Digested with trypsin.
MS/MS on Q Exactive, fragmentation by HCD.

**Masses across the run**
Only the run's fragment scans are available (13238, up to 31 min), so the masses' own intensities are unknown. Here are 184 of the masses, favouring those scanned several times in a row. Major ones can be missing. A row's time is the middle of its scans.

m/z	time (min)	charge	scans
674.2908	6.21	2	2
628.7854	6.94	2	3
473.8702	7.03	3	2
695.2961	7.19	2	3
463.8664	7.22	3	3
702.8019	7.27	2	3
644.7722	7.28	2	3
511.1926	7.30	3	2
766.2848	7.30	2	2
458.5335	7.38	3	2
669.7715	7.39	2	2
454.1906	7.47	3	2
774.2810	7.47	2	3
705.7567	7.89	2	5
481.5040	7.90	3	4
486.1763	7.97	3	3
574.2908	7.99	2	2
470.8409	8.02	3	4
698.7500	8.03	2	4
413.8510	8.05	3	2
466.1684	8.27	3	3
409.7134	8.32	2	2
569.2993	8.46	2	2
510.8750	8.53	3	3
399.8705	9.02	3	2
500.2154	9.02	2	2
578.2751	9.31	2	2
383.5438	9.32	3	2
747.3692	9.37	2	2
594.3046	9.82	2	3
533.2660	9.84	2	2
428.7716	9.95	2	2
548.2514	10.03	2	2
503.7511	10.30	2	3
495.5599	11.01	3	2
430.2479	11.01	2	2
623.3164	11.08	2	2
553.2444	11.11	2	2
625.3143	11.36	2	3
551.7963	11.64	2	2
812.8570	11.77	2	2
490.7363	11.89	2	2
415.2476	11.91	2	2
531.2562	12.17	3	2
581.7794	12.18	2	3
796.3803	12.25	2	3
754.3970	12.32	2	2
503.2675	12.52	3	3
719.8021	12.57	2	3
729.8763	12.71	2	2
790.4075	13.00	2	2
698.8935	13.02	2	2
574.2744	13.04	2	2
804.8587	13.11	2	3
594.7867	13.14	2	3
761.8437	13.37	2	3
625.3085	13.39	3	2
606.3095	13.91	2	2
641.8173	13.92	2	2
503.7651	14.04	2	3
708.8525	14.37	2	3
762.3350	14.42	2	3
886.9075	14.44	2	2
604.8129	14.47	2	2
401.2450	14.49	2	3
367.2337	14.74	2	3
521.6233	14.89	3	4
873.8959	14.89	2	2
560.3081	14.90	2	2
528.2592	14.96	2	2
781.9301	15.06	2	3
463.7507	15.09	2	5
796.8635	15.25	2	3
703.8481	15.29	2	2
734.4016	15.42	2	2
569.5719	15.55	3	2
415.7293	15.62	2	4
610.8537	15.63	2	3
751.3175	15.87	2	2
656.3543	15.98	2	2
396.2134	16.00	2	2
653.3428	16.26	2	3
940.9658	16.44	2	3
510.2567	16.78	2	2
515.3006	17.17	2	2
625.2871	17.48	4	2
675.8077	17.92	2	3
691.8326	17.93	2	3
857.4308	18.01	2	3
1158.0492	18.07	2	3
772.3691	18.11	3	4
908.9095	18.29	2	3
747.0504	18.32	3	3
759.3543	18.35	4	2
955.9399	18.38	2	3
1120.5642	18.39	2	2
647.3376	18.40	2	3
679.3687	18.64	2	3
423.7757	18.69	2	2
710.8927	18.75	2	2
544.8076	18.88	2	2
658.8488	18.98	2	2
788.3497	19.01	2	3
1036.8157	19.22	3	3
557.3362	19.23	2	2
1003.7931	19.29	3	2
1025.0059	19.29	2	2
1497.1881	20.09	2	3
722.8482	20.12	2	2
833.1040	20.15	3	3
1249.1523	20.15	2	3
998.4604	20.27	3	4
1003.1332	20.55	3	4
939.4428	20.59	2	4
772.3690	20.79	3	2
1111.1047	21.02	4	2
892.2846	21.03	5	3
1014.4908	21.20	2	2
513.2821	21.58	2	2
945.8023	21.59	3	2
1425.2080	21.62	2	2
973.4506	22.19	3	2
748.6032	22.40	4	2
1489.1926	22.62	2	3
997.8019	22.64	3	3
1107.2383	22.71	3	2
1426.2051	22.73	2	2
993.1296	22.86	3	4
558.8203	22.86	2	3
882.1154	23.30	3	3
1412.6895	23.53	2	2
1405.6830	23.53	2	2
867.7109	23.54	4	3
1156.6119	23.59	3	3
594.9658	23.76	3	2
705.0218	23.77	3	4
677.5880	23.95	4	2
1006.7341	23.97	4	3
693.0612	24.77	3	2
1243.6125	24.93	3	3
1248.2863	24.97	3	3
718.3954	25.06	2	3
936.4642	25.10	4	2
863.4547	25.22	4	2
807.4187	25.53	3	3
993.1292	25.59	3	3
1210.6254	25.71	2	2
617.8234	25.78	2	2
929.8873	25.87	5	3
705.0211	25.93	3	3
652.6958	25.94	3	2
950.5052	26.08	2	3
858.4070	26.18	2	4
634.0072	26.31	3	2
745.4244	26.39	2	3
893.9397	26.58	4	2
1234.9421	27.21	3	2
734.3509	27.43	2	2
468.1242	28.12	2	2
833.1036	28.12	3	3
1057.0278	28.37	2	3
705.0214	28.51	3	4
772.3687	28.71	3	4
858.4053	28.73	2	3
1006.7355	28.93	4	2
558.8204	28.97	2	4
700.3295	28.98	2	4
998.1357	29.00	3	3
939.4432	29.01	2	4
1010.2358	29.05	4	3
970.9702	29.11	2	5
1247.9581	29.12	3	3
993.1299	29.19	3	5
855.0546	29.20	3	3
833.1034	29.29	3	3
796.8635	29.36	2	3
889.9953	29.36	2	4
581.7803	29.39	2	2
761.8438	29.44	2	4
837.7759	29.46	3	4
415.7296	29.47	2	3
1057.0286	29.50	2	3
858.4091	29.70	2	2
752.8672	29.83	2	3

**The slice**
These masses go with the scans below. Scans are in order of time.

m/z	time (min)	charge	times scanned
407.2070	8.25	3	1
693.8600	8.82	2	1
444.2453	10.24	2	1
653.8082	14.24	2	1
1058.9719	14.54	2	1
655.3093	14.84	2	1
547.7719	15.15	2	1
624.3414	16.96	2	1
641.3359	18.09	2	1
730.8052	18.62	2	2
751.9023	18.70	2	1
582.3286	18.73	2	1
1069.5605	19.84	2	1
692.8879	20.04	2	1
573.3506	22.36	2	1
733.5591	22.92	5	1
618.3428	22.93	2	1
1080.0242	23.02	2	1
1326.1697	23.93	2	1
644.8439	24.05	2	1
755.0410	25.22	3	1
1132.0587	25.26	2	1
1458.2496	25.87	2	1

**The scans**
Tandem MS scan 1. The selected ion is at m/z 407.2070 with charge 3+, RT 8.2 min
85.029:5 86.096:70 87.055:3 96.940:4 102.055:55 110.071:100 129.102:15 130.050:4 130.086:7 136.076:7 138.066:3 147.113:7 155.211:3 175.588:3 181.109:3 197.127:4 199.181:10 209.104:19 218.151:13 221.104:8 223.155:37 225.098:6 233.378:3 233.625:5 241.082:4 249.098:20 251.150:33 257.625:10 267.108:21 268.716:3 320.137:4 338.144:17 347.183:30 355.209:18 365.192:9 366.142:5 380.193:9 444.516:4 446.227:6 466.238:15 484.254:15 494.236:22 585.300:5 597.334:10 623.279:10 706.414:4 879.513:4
Shortlist:
#1 HINEEIEHAK - 99%
Fragment assignments: imm(L/I) = 86.096, imm(N) = 87.055, imm(E) = 102.055, imm(H) = 110.071, y1-H2O = 129.102, y1-NH3 = 130.086, y1 = 147.113, HA-CO internal = 181.109, HA internal = 209.104, y2 = 218.151, a2 = 223.155, y4-H2O 2+ = 233.625, EH-H2O internal = 249.098, b2 = 251.150, EH internal = 267.108, EHA-H2O internal = 320.137, EHA internal = 338.144, b3-H2O = 347.183, y3 = 355.209, b3 = 365.192, IEH internal = 380.193, y4-H2O = 466.238, y4 = 484.254, b4 = 494.236, y5 = 597.334, b5 = 623.279

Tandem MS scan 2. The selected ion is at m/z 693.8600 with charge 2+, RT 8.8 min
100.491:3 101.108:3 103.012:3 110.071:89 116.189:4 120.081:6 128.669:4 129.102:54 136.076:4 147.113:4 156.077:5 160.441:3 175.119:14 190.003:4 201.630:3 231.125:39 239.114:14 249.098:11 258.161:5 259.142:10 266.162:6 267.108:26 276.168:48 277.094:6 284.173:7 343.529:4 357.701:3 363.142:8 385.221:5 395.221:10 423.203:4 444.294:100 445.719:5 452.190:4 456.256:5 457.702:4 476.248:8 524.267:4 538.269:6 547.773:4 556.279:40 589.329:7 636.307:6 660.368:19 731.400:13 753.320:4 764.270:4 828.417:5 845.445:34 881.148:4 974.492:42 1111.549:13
Shortlist:
#1 FKHENAALAETR - 99%
Fragment assignments: imm(K) = 101.108, imm(H) = 110.071, imm(F) = 120.081, y1 = 175.119, HE-CO internal = 239.114, HE-H2O internal = 249.098, b2-H2O = 258.161, b2-NH3 = 259.142, KH internal = 266.162, HE internal = 267.108, b2 = 276.168, b3-H2O = 395.221, HENA internal = 452.190, y4 = 476.248, b4-H2O = 524.267, b10-NH3 2+ = 547.773, b10 2+ = 556.279, y5 = 589.329, y6 = 660.368, y7 = 731.400, y8-NH3 = 828.417, y8 = 845.445, y9 = 974.492, b10 = 1111.549

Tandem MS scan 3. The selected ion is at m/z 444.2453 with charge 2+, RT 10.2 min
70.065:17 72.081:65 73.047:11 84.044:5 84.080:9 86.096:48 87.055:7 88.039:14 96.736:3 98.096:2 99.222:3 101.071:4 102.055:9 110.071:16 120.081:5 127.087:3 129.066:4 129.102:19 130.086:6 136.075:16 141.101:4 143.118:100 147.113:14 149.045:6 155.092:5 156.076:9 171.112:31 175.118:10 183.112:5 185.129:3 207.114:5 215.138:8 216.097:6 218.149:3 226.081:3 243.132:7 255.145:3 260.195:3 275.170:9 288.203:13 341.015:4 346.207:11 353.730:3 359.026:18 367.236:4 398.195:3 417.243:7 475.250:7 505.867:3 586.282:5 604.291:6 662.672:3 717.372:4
Shortlist:
#1 AVLEEAGAK - 99%
Fragment assignments: imm(V) = 72.081, imm(E-H2O) = 84.044, imm(K-NH3) = 84.080, imm(L/I) = 86.096, AG-CO internal = 101.071, imm(E) = 102.055, AG internal = 129.066, y1-H2O = 129.102, y1-NH3 = 130.086, a2 = 143.118, y1 = 147.113, b2 = 171.112, LE-CO internal = 215.138, y2 = 218.149, LE internal = 243.132, y3 = 275.170, y4 = 346.207, y5 = 475.250, y6-H2O = 586.282, y6 = 604.291, y7 = 717.372

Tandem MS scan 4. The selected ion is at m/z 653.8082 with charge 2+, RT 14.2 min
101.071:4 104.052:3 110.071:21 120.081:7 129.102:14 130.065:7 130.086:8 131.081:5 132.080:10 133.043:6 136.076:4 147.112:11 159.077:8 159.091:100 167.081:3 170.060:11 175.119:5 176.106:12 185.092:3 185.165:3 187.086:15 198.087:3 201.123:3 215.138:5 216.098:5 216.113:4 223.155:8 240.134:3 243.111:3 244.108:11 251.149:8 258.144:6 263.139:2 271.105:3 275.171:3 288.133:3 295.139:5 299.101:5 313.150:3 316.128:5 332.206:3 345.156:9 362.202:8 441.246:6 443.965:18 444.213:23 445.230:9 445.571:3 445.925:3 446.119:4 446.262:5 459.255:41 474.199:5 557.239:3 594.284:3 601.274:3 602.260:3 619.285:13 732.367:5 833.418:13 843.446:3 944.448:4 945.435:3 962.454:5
Shortlist:
#1 TGWETLC(+57.02)PSQK - 99%
Fragment assignments: imm(Q) = 101.071, y1-H2O = 129.102, y1-NH3 = 130.086, a2 = 131.081, imm(C(cam)) = 133.043, y1 = 147.112, b2 = 159.077, imm(W) = 159.091, PS-H2O internal = 167.081, PS internal = 185.092, SQ-H2O internal = 198.087, TL internal = 215.138, SQ internal = 216.098, GW-CO internal = 216.113, GW internal = 244.108, y2-NH3 = 258.144, y2 = 275.171, WE-CO internal = 288.133, PSQ-H2O internal = 295.139, PSQ internal = 313.150, WE internal = 316.128, b3 = 345.156, y3 = 362.202, y4-H2O = 441.246, y4 = 459.255, b4 = 474.199, b5-H2O = 557.239, y10-H2O 2+ = 594.284, y5-H2O = 601.274, y5-NH3 = 602.260, y5 = 619.285, y6 = 732.367, y7 = 833.418, y8-H2O = 944.448, y8-NH3 = 945.435, y8 = 962.454

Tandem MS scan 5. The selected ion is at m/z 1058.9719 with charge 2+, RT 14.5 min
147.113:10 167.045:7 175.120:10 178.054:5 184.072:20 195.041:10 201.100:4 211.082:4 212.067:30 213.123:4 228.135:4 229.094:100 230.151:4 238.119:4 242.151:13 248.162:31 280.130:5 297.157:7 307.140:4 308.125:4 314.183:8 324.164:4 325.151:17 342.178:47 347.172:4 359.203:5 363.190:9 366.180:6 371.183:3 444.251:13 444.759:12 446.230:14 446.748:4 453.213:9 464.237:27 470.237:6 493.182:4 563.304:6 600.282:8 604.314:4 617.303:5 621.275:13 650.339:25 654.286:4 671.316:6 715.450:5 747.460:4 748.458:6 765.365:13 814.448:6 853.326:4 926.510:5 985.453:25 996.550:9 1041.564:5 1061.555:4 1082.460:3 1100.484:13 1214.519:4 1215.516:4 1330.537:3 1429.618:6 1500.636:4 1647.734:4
Shortlist:
#1 NNIQFATNNN(+0.98)GYDSVTDTK - 98%
Fragment assignments: y1 = 147.113, a2 = 201.100, b2-H2O = 211.082, b2-NH3 = 212.067, NI internal = 228.135, b2 = 229.094, y2-H2O = 230.151, IQ internal = 242.151, y2 = 248.162, a3 = 314.183, b3-H2O = 324.164, b3-NH3 = 325.151, b3 = 342.178, QFA internal = 347.172, y3 = 363.190, y4-H2O = 446.230, b4-NH3 = 453.213, y4 = 464.237, b4 = 470.237, y5 = 563.304, b5-NH3 = 600.282, b5 = 617.303, y6 = 650.339, b6-NH3 = 671.316, y7 = 765.365, y9 = 985.453, y10-H2O = 1082.460, y10 = 1100.484, y11 = 1214.519, y11 M+1 = 1215.516, y13 = 1429.618, y14 = 1500.636, y15 = 1647.734

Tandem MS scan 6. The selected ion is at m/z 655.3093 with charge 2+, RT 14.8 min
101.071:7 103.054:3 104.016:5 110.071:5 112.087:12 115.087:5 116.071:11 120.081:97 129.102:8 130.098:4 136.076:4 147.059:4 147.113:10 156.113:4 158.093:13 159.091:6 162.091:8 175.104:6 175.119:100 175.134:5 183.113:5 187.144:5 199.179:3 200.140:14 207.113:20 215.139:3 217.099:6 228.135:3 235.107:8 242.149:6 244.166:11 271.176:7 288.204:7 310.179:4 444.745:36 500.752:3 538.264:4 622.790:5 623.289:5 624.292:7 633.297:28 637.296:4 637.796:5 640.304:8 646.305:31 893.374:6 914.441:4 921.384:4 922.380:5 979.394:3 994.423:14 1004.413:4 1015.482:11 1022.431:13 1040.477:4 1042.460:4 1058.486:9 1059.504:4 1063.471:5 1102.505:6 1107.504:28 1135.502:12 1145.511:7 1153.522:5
Shortlist: no confident match

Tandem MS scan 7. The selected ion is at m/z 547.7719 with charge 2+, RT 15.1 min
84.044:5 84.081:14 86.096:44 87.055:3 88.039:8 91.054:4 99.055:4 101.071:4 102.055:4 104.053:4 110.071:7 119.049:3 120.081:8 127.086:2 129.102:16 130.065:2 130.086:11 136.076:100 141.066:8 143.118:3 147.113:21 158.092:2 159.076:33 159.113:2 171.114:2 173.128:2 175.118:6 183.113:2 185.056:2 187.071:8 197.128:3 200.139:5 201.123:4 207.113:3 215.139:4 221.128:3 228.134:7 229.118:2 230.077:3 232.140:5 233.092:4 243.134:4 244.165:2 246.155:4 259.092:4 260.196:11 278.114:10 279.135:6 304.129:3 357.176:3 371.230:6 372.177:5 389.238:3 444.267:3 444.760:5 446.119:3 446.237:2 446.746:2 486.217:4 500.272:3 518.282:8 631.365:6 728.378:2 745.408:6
Shortlist:
#1 DAYNIEELK - 99%
Fragment assignments: imm(E-H2O) = 84.044, imm(K-NH3) = 84.081, imm(L/I) = 86.096, imm(N) = 87.055, a1 = 88.039, imm(E) = 102.055, y1-H2O = 129.102, y1-NH3 = 130.086, imm(Y) = 136.076, y1 = 147.113, a2 = 159.076, b2 = 187.071, NI-CO internal = 200.139, IE-CO internal = 215.139, NI internal = 228.134, IE internal = 243.134, EE internal = 259.092, y2 = 260.196, YN internal = 278.114, NIE internal = 357.176, y3-H2O = 371.230, IEE internal = 372.177, y3 = 389.238, NIEE internal = 486.217, y4-H2O = 500.272, y4 = 518.282, y5 = 631.365, y6-NH3 = 728.378, y6 = 745.408

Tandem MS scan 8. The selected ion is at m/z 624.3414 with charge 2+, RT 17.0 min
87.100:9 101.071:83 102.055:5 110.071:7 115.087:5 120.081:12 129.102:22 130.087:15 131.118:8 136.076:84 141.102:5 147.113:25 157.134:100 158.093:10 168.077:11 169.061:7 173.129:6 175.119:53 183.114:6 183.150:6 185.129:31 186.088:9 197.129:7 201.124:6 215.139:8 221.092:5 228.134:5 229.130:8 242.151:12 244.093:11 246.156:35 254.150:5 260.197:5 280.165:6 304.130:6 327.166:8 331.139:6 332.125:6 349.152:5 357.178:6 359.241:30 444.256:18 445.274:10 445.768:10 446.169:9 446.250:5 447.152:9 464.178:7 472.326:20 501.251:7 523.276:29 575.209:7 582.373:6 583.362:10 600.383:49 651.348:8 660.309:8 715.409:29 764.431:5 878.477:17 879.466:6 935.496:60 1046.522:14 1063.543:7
Shortlist:
#1 ALQGYDQLLAR - 99%
Fragment assignments: imm(Q) = 101.071, imm(Y) = 136.076, a2 = 157.134, y1-NH3 = 158.093, y1 = 175.119, b2 = 185.129, QG internal = 186.088, GY internal = 221.092, y2-NH3 = 229.130, LQ internal = 242.151, DQ internal = 244.093, y2 = 246.156, QGY internal = 349.152, DQL internal = 357.178, y3 = 359.241, QGYD internal = 464.178, y4 = 472.326, y9-H2O 2+ = 523.276, y5-NH3 = 583.362, y5 = 600.383, y6 = 715.409, y7 = 878.477, y8 = 935.496, y9-NH3 = 1046.522

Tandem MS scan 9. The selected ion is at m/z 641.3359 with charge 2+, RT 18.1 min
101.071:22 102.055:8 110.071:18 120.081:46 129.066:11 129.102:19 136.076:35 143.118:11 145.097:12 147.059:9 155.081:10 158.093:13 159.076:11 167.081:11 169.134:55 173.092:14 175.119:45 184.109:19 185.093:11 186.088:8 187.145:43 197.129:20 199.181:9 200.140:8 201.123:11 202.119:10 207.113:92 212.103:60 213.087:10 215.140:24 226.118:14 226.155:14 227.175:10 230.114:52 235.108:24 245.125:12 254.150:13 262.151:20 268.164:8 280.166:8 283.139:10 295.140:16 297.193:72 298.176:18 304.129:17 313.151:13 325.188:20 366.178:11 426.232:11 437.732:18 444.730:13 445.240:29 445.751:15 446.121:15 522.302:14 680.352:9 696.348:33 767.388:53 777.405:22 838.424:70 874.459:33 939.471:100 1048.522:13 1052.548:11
Shortlist:
#1 AGTITAAC(+71.04)FLSR - 90%
Fragment assignments: a2 = 101.071, imm(F) = 120.081, b2 = 129.066, TA-CO internal = 145.097, TA-H2O internal = 155.081, y1-NH3 = 158.093, GT internal = 159.076, TA internal = 173.092, y1 = 175.119, TI-CO internal = 187.145, TI-H2O internal = 197.129, LS internal = 201.123, a3 = 202.119, b3-H2O = 212.103, TI internal = 215.140, b3 = 230.114, y2-NH3 = 245.125, y2 = 262.151, b4-H2O = 325.188, b5-H2O = 426.232, y4 = 522.302, y5 = 696.348, y6 = 767.388, y7 = 838.424, y8 = 939.471, y9 = 1052.548

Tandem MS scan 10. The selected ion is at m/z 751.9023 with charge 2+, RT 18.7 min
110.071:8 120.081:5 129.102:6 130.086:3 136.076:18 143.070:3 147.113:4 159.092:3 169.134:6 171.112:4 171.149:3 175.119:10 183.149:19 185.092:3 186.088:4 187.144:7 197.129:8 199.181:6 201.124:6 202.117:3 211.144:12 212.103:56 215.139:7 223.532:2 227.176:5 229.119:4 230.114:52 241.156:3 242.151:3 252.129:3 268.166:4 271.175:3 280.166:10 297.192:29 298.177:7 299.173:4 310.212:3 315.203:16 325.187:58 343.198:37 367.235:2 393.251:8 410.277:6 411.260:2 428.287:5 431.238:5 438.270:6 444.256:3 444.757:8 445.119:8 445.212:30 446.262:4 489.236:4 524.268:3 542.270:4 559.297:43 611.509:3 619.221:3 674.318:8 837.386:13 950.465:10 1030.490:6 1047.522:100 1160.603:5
Shortlist:
#1 GATLIPLYDQGQAR - 99%
Fragment assignments: imm(Y) = 136.076, y1 = 175.119, IP-CO internal = 183.149, QG internal = 186.088, TL-CO internal = 187.144, TL-H2O internal = 197.129, LI-CO internal = 199.181, a3 = 202.117, IP internal = 211.144, b3-H2O = 212.103, TL internal = 215.139, LI internal = 227.176, b3 = 230.114, a4 = 315.203, b4-H2O = 325.187, b4 = 343.198, y4 = 431.238, b5-H2O = 438.270, PLYD internal = 489.236, y9 2+ = 524.268, y5-NH3 = 542.270, y5 = 559.297, y6 = 674.318, y7 = 837.386, y8 = 950.465, y9-NH3 = 1030.490, y9 = 1047.522, y10 = 1160.603

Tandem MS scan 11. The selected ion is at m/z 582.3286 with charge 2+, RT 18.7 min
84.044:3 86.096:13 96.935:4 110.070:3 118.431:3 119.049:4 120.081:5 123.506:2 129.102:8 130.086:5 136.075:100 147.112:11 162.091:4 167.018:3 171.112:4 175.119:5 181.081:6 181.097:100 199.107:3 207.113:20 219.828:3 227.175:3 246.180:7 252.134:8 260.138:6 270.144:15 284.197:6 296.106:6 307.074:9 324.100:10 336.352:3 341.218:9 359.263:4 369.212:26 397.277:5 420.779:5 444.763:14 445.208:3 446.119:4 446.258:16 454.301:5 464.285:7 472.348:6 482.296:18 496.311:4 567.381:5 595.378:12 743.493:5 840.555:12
Shortlist:
#1 YC(+57.02)PTAVLLVK - 99%
Fragment assignments: imm(L/I) = 86.096, y1-H2O = 129.102, y1-NH3 = 130.086, imm(Y) = 136.075, y1 = 147.112, y2 = 246.180, PTA-H2O internal = 252.134, PTA internal = 270.144, AVL internal = 284.197, a2 = 296.106, b2 = 324.100, y3 = 359.263, PTAV internal = 369.212, AVLL internal = 397.277, y8 2+ = 420.779, y4 = 472.348, PTAVL internal = 482.296, PTAVLL internal = 595.378, y7 = 743.493, y8 = 840.555

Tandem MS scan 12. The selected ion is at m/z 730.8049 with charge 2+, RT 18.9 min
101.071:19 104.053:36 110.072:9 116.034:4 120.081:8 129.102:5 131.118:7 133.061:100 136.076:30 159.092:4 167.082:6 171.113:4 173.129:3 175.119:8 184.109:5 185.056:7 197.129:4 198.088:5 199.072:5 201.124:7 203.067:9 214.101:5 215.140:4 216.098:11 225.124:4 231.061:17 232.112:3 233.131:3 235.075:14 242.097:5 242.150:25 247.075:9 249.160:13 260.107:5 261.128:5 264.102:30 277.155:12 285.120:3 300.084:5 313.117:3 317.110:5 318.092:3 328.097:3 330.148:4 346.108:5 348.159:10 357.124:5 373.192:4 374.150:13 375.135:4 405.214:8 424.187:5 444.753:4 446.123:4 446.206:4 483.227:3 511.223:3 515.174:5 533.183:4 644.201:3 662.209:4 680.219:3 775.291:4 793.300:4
Shortlist:
#1 DDSQSM(+15.99)LYLQMN - 99%
Fragment assignments: imm(Q) = 101.071, imm(M) = 104.053, y1-NH3 = 116.034, y1 = 133.061, imm(Y) = 136.076, SQ-H2O internal = 198.088, a2 = 203.067, SQ internal = 216.098, b2 = 231.061, QM-CO internal = 232.112, M(+15.99)L-CO internal = 233.131, SM(+15.99) internal = 235.075, LQ internal = 242.150, y2-NH3 = 247.075, LY-CO internal = 249.160, QM internal = 260.107, M(+15.99)L internal = 261.128, y2 = 264.102, LY internal = 277.155, b3-H2O = 300.084, b3 = 318.092, SM(+15.99)L-H2O internal = 330.148, SM(+15.99)L internal = 348.159, LQM internal = 373.192, y3-H2O = 374.150, y3-NH3 = 375.135, YLQ internal = 405.214, M(+15.99)LY internal = 424.187, SM(+15.99)LY internal = 511.223, b5-H2O = 515.174, b5 = 533.183, b6-H2O = 662.209, b6 = 680.219, b7-H2O = 775.291, b7 = 793.300

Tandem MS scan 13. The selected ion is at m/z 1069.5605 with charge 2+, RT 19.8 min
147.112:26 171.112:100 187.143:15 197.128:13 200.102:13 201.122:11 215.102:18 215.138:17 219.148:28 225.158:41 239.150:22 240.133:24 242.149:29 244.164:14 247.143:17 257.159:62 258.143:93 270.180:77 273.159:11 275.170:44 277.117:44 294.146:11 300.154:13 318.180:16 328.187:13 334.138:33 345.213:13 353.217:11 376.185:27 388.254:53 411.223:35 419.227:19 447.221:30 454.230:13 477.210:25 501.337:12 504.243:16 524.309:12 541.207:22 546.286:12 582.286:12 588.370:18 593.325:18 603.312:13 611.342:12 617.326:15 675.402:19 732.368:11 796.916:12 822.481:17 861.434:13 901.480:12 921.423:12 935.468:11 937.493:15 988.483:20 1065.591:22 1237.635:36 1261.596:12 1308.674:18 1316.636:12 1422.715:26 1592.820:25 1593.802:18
Shortlist:
#1 VAVFEGLNAGDKDFSSIIQK - 99%
Fragment assignments: y1 = 147.112, b2 = 171.112, SI internal = 201.122, VF-CO internal = 219.148, IQ internal = 242.149, VF internal = 247.143, y2-H2O = 257.159, y2-NH3 = 258.143, b3 = 270.180, y2 = 275.170, FE internal = 277.117, EGL internal = 300.154, AVF internal = 318.180, FEG internal = 334.138, VFE internal = 376.185, y3 = 388.254, AVFE internal = 447.221, y4 = 501.337, b5 = 546.286, y5 = 588.370, b6 = 603.312, y6 = 675.402, y15 2+ = 796.916, y16 2+ = 861.434, b9 = 901.480, y8 = 937.493, y9 = 1065.591, y11 = 1237.635, y12 = 1308.674, b13 = 1316.636, y13 = 1422.715, y15 = 1592.820

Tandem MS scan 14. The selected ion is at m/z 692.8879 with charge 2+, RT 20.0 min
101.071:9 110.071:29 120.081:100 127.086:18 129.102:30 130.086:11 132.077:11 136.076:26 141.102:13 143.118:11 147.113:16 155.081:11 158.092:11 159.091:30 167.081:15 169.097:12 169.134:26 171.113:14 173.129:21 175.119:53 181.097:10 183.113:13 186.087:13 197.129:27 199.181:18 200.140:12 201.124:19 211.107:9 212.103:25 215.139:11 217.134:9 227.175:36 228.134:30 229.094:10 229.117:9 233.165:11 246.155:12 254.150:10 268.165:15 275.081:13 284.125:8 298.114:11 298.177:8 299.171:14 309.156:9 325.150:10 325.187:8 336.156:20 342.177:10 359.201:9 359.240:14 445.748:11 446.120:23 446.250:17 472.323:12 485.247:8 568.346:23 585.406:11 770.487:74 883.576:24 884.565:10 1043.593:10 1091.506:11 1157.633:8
Shortlist:
#1 INNC(+57.02)IGQILLAR - 99%
Fragment assignments: imm(Q) = 101.071, y1-NH3 = 158.092, y1 = 175.119, a2 = 200.140, b2-NH3 = 211.107, b2 = 228.134, y2 = 246.155, IGQ internal = 299.171, b3-NH3 = 325.150, b3 = 342.177, y3 = 359.240, y4 = 472.323, y5 = 585.406, y7 = 770.487, y8 = 883.576, y9 = 1043.593, y10 = 1157.633

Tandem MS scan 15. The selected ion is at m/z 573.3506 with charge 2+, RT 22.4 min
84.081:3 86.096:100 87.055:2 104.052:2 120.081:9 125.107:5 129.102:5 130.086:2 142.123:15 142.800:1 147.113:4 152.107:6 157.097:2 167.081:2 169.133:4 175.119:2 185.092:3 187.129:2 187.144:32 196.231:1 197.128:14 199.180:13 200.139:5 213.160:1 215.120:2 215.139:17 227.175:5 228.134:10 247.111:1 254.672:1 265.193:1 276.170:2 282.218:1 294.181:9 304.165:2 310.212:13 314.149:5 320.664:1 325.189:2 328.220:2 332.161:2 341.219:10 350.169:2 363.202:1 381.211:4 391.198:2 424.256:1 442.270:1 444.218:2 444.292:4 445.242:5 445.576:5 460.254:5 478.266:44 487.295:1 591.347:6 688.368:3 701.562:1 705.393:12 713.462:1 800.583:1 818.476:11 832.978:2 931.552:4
Shortlist:
#1 LTIINLPSFK - 99%
Fragment assignments: imm(K-NH3) = 84.081, imm(L/I) = 86.096, imm(N) = 87.055, imm(F) = 120.081, y1-H2O = 129.102, y1-NH3 = 130.086, y1 = 147.113, PS-CO internal = 157.097, PS-H2O internal = 167.081, PS internal = 185.092, a2 = 187.144, b2-H2O = 197.128, II-CO internal = 199.180, IN-CO internal = 200.139, b2 = 215.139, II internal = 227.175, IN internal = 228.134, y2-H2O = 276.170, y2 = 294.181, b3-H2O = 310.212, PSF-H2O internal = 314.149, NLP internal = 325.189, b3 = 328.220, PSF internal = 332.161, IIN internal = 341.219, y3-H2O = 363.202, y3 = 381.211, LPSF internal = 445.242, y4-H2O = 460.254, y4 = 478.266, y5 = 591.347, y6-NH3 = 688.368, y6 = 705.393, y7 = 818.476, y8 = 931.552

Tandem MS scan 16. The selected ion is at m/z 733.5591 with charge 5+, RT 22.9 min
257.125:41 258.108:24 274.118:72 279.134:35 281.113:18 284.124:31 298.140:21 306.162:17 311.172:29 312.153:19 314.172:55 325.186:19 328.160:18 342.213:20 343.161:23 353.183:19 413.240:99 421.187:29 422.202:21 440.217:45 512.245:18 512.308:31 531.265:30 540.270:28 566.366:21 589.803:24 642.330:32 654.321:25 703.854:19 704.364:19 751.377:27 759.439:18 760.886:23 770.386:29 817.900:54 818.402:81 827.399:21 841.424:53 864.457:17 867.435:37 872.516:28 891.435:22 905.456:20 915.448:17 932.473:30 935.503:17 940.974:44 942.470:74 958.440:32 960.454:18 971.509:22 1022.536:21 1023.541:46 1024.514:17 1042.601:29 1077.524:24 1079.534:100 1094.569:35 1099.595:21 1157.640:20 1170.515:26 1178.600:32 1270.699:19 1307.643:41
Shortlist:
#1 VVVDVSEDDPDVQISWFVNNVEVHTAQTQTHR - 99%
Fragment assignments: SW internal = 274.118, PDV internal = 312.153, VVD internal = 314.172, VNN internal = 328.160, DVQ internal = 343.161, b4 = 413.240, SWF internal = 421.187, b5 = 512.308, y9-H2O 2+ = 531.265, y9 2+ = 540.270, y10 2+ = 589.803, y5 = 642.330, y11 2+ = 654.321, y12 2+ = 703.854, y13 2+ = 760.886, y6 = 770.386, y14 2+ = 817.900, y14 2+ M+1 = 818.402, y7 = 841.424, y15 2+ = 867.435, y16 2+ = 940.974, y8 = 942.470, b9 = 958.440, y18 2+ = 1077.524, y9 = 1079.534, b11 = 1170.515, y10 = 1178.600, y11 = 1307.643

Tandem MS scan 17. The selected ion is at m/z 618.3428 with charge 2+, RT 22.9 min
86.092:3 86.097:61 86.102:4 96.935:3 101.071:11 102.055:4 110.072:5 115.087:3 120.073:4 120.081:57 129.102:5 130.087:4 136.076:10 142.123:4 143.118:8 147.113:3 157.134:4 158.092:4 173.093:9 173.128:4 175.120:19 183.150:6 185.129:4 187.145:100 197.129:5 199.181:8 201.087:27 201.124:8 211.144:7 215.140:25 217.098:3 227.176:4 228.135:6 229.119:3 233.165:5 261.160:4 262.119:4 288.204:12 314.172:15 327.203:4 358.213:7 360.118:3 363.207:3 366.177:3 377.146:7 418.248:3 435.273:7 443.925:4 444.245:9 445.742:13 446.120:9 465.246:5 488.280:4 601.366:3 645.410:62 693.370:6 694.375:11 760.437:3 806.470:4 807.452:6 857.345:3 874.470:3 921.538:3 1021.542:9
Shortlist:
#1 TLFNDPLFIR - 99%
Fragment assignments: imm(L/I) = 86.097, imm(F) = 120.081, y1-NH3 = 158.092, y1 = 175.120, PL-CO internal = 183.150, a2 = 187.145, b2-H2O = 197.129, PL internal = 211.144, b2 = 215.140, LF-CO internal = 233.165, LF internal = 261.160, FN internal = 262.119, y2 = 288.204, PLF internal = 358.213, FND internal = 377.146, y3-NH3 = 418.248, y3 = 435.273, y5 = 645.410, y6 = 760.437, y8 = 1021.542

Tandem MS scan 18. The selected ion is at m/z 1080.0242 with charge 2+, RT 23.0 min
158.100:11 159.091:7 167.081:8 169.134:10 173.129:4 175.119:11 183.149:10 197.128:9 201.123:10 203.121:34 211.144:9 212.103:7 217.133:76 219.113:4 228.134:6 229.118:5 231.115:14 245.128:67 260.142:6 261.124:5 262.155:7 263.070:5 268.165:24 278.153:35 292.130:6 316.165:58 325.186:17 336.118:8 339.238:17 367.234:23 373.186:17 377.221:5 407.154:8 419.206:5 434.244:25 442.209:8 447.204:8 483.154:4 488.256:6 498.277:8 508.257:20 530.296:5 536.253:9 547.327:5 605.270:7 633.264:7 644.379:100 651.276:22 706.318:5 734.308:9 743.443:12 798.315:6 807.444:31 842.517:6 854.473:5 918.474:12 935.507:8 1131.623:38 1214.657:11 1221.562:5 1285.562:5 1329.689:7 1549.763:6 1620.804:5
Shortlist:
#1 MVPFAGYDM(+15.99)PVQYPLGVMK - 98%
Fragment assignments: a2 = 203.121, b2 = 231.115, y2-H2O = 260.142, y2-NH3 = 261.124, PLG internal = 268.165, y2 = 278.153, AGY internal = 292.130, PFA internal = 316.165, PVQ internal = 325.186, GYD internal = 336.118, PLGV internal = 367.234, PFAG internal = 373.186, y3 = 377.221, AGYD internal = 407.154, y4 = 434.244, GYDM(+15.99) internal = 483.154, PLGVM internal = 498.277, y5-NH3 = 530.296, PFAGY internal = 536.253, y5 = 547.327, y6 = 644.379, PFAGYD internal = 651.276, y7 = 807.444, y8-NH3 = 918.474, y8 = 935.507, y10 = 1131.623, y11-CH4SO = 1214.657, y12-CH4SO = 1329.689, y14-CH4SO = 1549.763, y15-CH4SO = 1620.804

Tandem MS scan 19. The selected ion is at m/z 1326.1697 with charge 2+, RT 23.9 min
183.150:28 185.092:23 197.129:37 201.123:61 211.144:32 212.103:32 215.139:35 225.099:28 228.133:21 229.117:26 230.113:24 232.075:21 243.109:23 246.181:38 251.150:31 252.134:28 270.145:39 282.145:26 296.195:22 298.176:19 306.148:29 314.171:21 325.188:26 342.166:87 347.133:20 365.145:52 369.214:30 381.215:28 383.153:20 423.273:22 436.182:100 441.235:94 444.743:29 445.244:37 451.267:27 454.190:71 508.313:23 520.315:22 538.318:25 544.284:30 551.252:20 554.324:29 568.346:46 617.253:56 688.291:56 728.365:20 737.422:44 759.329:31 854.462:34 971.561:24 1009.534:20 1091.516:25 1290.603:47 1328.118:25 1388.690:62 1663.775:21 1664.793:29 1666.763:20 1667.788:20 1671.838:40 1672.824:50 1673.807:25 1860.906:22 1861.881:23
Shortlist:
#1 (-17.03)-QPSSAYAAFNNRPPSTWLTAYVVK - 90%
Fragment assignments: y2 = 246.181, PPS internal = 282.145, b4-H2O = 365.145, b4 = 383.153, b5-H2O = 436.182, b5 = 454.190, y4 = 508.313, b6 = 617.253, b7 = 688.291, b8 = 759.329, y18-NH3 2+ = 1009.534, b12 = 1290.603

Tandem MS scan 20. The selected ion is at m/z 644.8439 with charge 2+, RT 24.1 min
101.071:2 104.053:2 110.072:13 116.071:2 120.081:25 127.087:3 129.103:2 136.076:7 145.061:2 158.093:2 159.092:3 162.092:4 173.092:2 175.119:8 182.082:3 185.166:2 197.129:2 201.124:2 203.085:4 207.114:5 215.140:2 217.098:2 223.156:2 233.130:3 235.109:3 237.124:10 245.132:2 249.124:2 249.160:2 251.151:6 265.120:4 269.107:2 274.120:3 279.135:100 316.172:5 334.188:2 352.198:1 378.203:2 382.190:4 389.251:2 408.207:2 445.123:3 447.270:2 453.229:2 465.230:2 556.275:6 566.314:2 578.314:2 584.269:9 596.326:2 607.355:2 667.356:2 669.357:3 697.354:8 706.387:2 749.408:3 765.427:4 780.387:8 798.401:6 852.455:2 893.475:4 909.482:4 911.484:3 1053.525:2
Shortlist:
#1 AMLMHLTLVPY - 98%
Fragment assignments: imm(M) = 104.053, imm(H) = 110.072, imm(Y) = 136.076, y1 = 182.082, VP internal = 197.129, b2 = 203.085, LT internal = 215.140, HL-CO internal = 223.156, ML internal = 245.132, HL internal = 251.151, MH internal = 269.107, y2 = 279.135, b3 = 316.172, HLT-H2O internal = 334.188, HLT internal = 352.198, y3 = 378.203, LMH internal = 382.190, a5 = 556.275, b5 = 584.269, a6 = 669.357, b6 = 697.354, b7-H2O = 780.387, b7 = 798.401, b8-H2O = 893.475, b8 = 911.484

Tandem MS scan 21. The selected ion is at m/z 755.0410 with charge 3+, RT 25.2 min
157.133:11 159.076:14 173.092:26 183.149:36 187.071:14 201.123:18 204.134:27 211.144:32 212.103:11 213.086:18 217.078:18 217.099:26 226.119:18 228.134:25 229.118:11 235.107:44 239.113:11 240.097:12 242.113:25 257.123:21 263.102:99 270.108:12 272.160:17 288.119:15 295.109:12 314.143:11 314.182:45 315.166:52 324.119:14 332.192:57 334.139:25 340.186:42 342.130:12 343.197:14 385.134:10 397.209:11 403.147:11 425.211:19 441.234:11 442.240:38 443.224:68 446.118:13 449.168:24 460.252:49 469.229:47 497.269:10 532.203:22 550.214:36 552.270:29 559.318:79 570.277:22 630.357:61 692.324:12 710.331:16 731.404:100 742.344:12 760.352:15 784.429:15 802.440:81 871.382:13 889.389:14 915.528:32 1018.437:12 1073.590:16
Shortlist:
#1 FDADTPLEETASALATAVQQGK - 99%
Fragment assignments: AS internal = 159.076, TA internal = 173.092, PL-CO internal = 183.149, DA internal = 187.071, y2 = 204.134, PL internal = 211.144, VQ internal = 228.134, a2 = 235.107, QQ internal = 257.123, b2 = 263.102, ADT-H2O internal = 270.108, SAL internal = 272.160, ADT internal = 288.119, QQG internal = 314.143, y3-H2O = 314.182, y3-NH3 = 315.166, y3 = 332.192, b3 = 334.139, PLE internal = 340.186, ASAL internal = 343.197, DADT internal = 403.147, TPLE internal = 441.234, y4-H2O = 442.240, y4-NH3 = 443.224, b4 = 449.168, y4 = 460.252, PLEE internal = 469.229, b5-H2O = 532.203, b5 = 550.214, y5 = 559.318, PLEET internal = 570.277, y6 = 630.357, y7 = 731.404, b7-H2O = 742.344, b7 = 760.352, y8-H2O = 784.429, y8 = 802.440, b8-H2O = 871.382, b8 = 889.389, y9 = 915.528, b9 = 1018.437, y11 = 1073.590

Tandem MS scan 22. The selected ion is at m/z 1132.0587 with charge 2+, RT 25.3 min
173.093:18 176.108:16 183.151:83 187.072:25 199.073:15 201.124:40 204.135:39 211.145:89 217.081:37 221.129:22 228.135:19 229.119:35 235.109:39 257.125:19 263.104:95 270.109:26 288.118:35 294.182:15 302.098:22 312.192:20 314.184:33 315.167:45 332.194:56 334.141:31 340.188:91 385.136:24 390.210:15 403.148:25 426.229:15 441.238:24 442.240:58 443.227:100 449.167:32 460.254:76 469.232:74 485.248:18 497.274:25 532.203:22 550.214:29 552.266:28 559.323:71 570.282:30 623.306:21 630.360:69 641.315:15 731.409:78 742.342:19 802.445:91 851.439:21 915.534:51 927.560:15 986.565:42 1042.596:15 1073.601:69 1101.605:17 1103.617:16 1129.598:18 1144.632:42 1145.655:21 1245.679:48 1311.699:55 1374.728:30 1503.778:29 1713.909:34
Same neutral mass as scan 21, in a different charge state and at about the same time. Shared peaks include that scan's y3, y4, y5, y6, y7, y8, y9 and y11.
Shortlist:
#1 FDADTPLEETASALATAVQQGK - 99%
Fragment assignments: TA internal = 173.093, PL-CO internal = 183.151, DA internal = 187.072, DT-H2O internal = 199.073, y2 = 204.135, PL internal = 211.145, DT internal = 217.081, VQ internal = 228.135, a2 = 235.109, QQ internal = 257.125, b2 = 263.104, ADT-H2O internal = 270.109, ADT internal = 288.118, TPL-H2O internal = 294.182, DAD internal = 302.098, TPL internal = 312.192, y3-H2O = 314.184, y3-NH3 = 315.167, y3 = 332.194, b3 = 334.141, PLE internal = 340.188, DADT internal = 403.148, TPLE internal = 441.238, y4-H2O = 442.240, y4-NH3 = 443.227, b4 = 449.167, y4 = 460.254, PLEE internal = 469.232, b5-H2O = 532.203, b5 = 550.214, y5 = 559.323, PLEET internal = 570.282, y6 = 630.360, PLEETA internal = 641.315, y7 = 731.409, b7-H2O = 742.342, y8 = 802.445, y9 = 915.534, y10 = 986.565, y11 = 1073.601, y12 = 1144.632, y13 = 1245.679, y14 = 1374.728, y15 = 1503.778, y17 = 1713.909

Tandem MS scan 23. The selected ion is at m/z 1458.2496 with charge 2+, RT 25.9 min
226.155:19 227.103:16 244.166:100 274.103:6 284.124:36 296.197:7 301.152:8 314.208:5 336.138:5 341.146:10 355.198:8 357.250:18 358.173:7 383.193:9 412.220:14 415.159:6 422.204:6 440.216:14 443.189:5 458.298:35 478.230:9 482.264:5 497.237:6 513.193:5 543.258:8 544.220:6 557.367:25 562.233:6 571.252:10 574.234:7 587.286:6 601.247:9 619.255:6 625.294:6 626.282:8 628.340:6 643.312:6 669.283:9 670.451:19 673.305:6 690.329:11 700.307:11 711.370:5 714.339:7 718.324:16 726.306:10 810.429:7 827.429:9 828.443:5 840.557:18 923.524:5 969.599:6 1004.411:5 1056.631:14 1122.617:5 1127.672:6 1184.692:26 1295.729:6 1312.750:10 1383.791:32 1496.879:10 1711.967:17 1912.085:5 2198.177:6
Shortlist:
#1 FMGPEGVGNDSISQIAQGASEGLLVTLPK - 99%
Fragment assignments: y2-H2O = 226.155, PE internal = 227.103, y2 = 244.166, SEG internal = 274.103, GPE internal = 284.124, LVT-H2O internal = 296.197, LVT internal = 314.208, b3 = 336.138, GPEG internal = 341.146, y3 = 357.250, PEGV internal = 383.193, PEGVG internal = 440.216, y4 = 458.298, b5-H2O = 544.220, y5 = 557.367, b5 = 562.233, b6-H2O = 601.247, b6 = 619.255, y6 = 670.451, a7 = 690.329, b7-H2O = 700.307, b7 = 718.324, y8 = 840.557, y9 = 969.599, b10 = 1004.411, y10 = 1056.631, y11 = 1127.672, y12 = 1184.692, y13-NH3 = 1295.729, y13 = 1312.750, y14 = 1383.791, y15 = 1496.879, y17 = 1711.967, y19 = 1912.085, y22 = 2198.177

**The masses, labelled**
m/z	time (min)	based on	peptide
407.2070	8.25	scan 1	HINEEIEHAK
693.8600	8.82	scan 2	FKHENAALAETR
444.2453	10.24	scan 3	AVLEEAGAK
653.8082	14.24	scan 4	TGWETLC(+57.02)PSQK
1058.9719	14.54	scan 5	NNIQFATNNN(+0.98)GYDSVTDTK
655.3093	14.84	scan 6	unknown
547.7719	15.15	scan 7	DAYNIEELK
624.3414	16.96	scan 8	ALQGYDQLLAR
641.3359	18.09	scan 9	AGTITAAC(+71.04)FLSR
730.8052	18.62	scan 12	DDSQSM(+15.99)LYLQMN
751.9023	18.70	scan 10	GATLIPLYDQGQAR
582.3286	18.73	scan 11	YC(+57.02)PTAVLLVK
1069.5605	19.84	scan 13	VAVFEGLNAGDKDFSSIIQK
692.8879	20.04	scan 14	INNC(+57.02)IGQILLAR
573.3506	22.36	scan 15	LTIINLPSFK
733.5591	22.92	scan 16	VVVDVSEDDPDVQISWFVNNVEVHTAQTQTHR
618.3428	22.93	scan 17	TLFNDPLFIR
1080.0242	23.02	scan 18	MVPFAGYDM(+15.99)PVQYPLGVMK
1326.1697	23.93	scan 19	(-17.03)-QPSSAYAAFNNRPPSTWLTAYVVK
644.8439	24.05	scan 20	AMLMHLTLVPY
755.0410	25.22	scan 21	FDADTPLEETASALATAVQQGK
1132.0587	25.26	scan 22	FDADTPLEETASALATAVQQGK
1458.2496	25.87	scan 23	FMGPEGVGNDSISQIAQGASEGLLVTLPK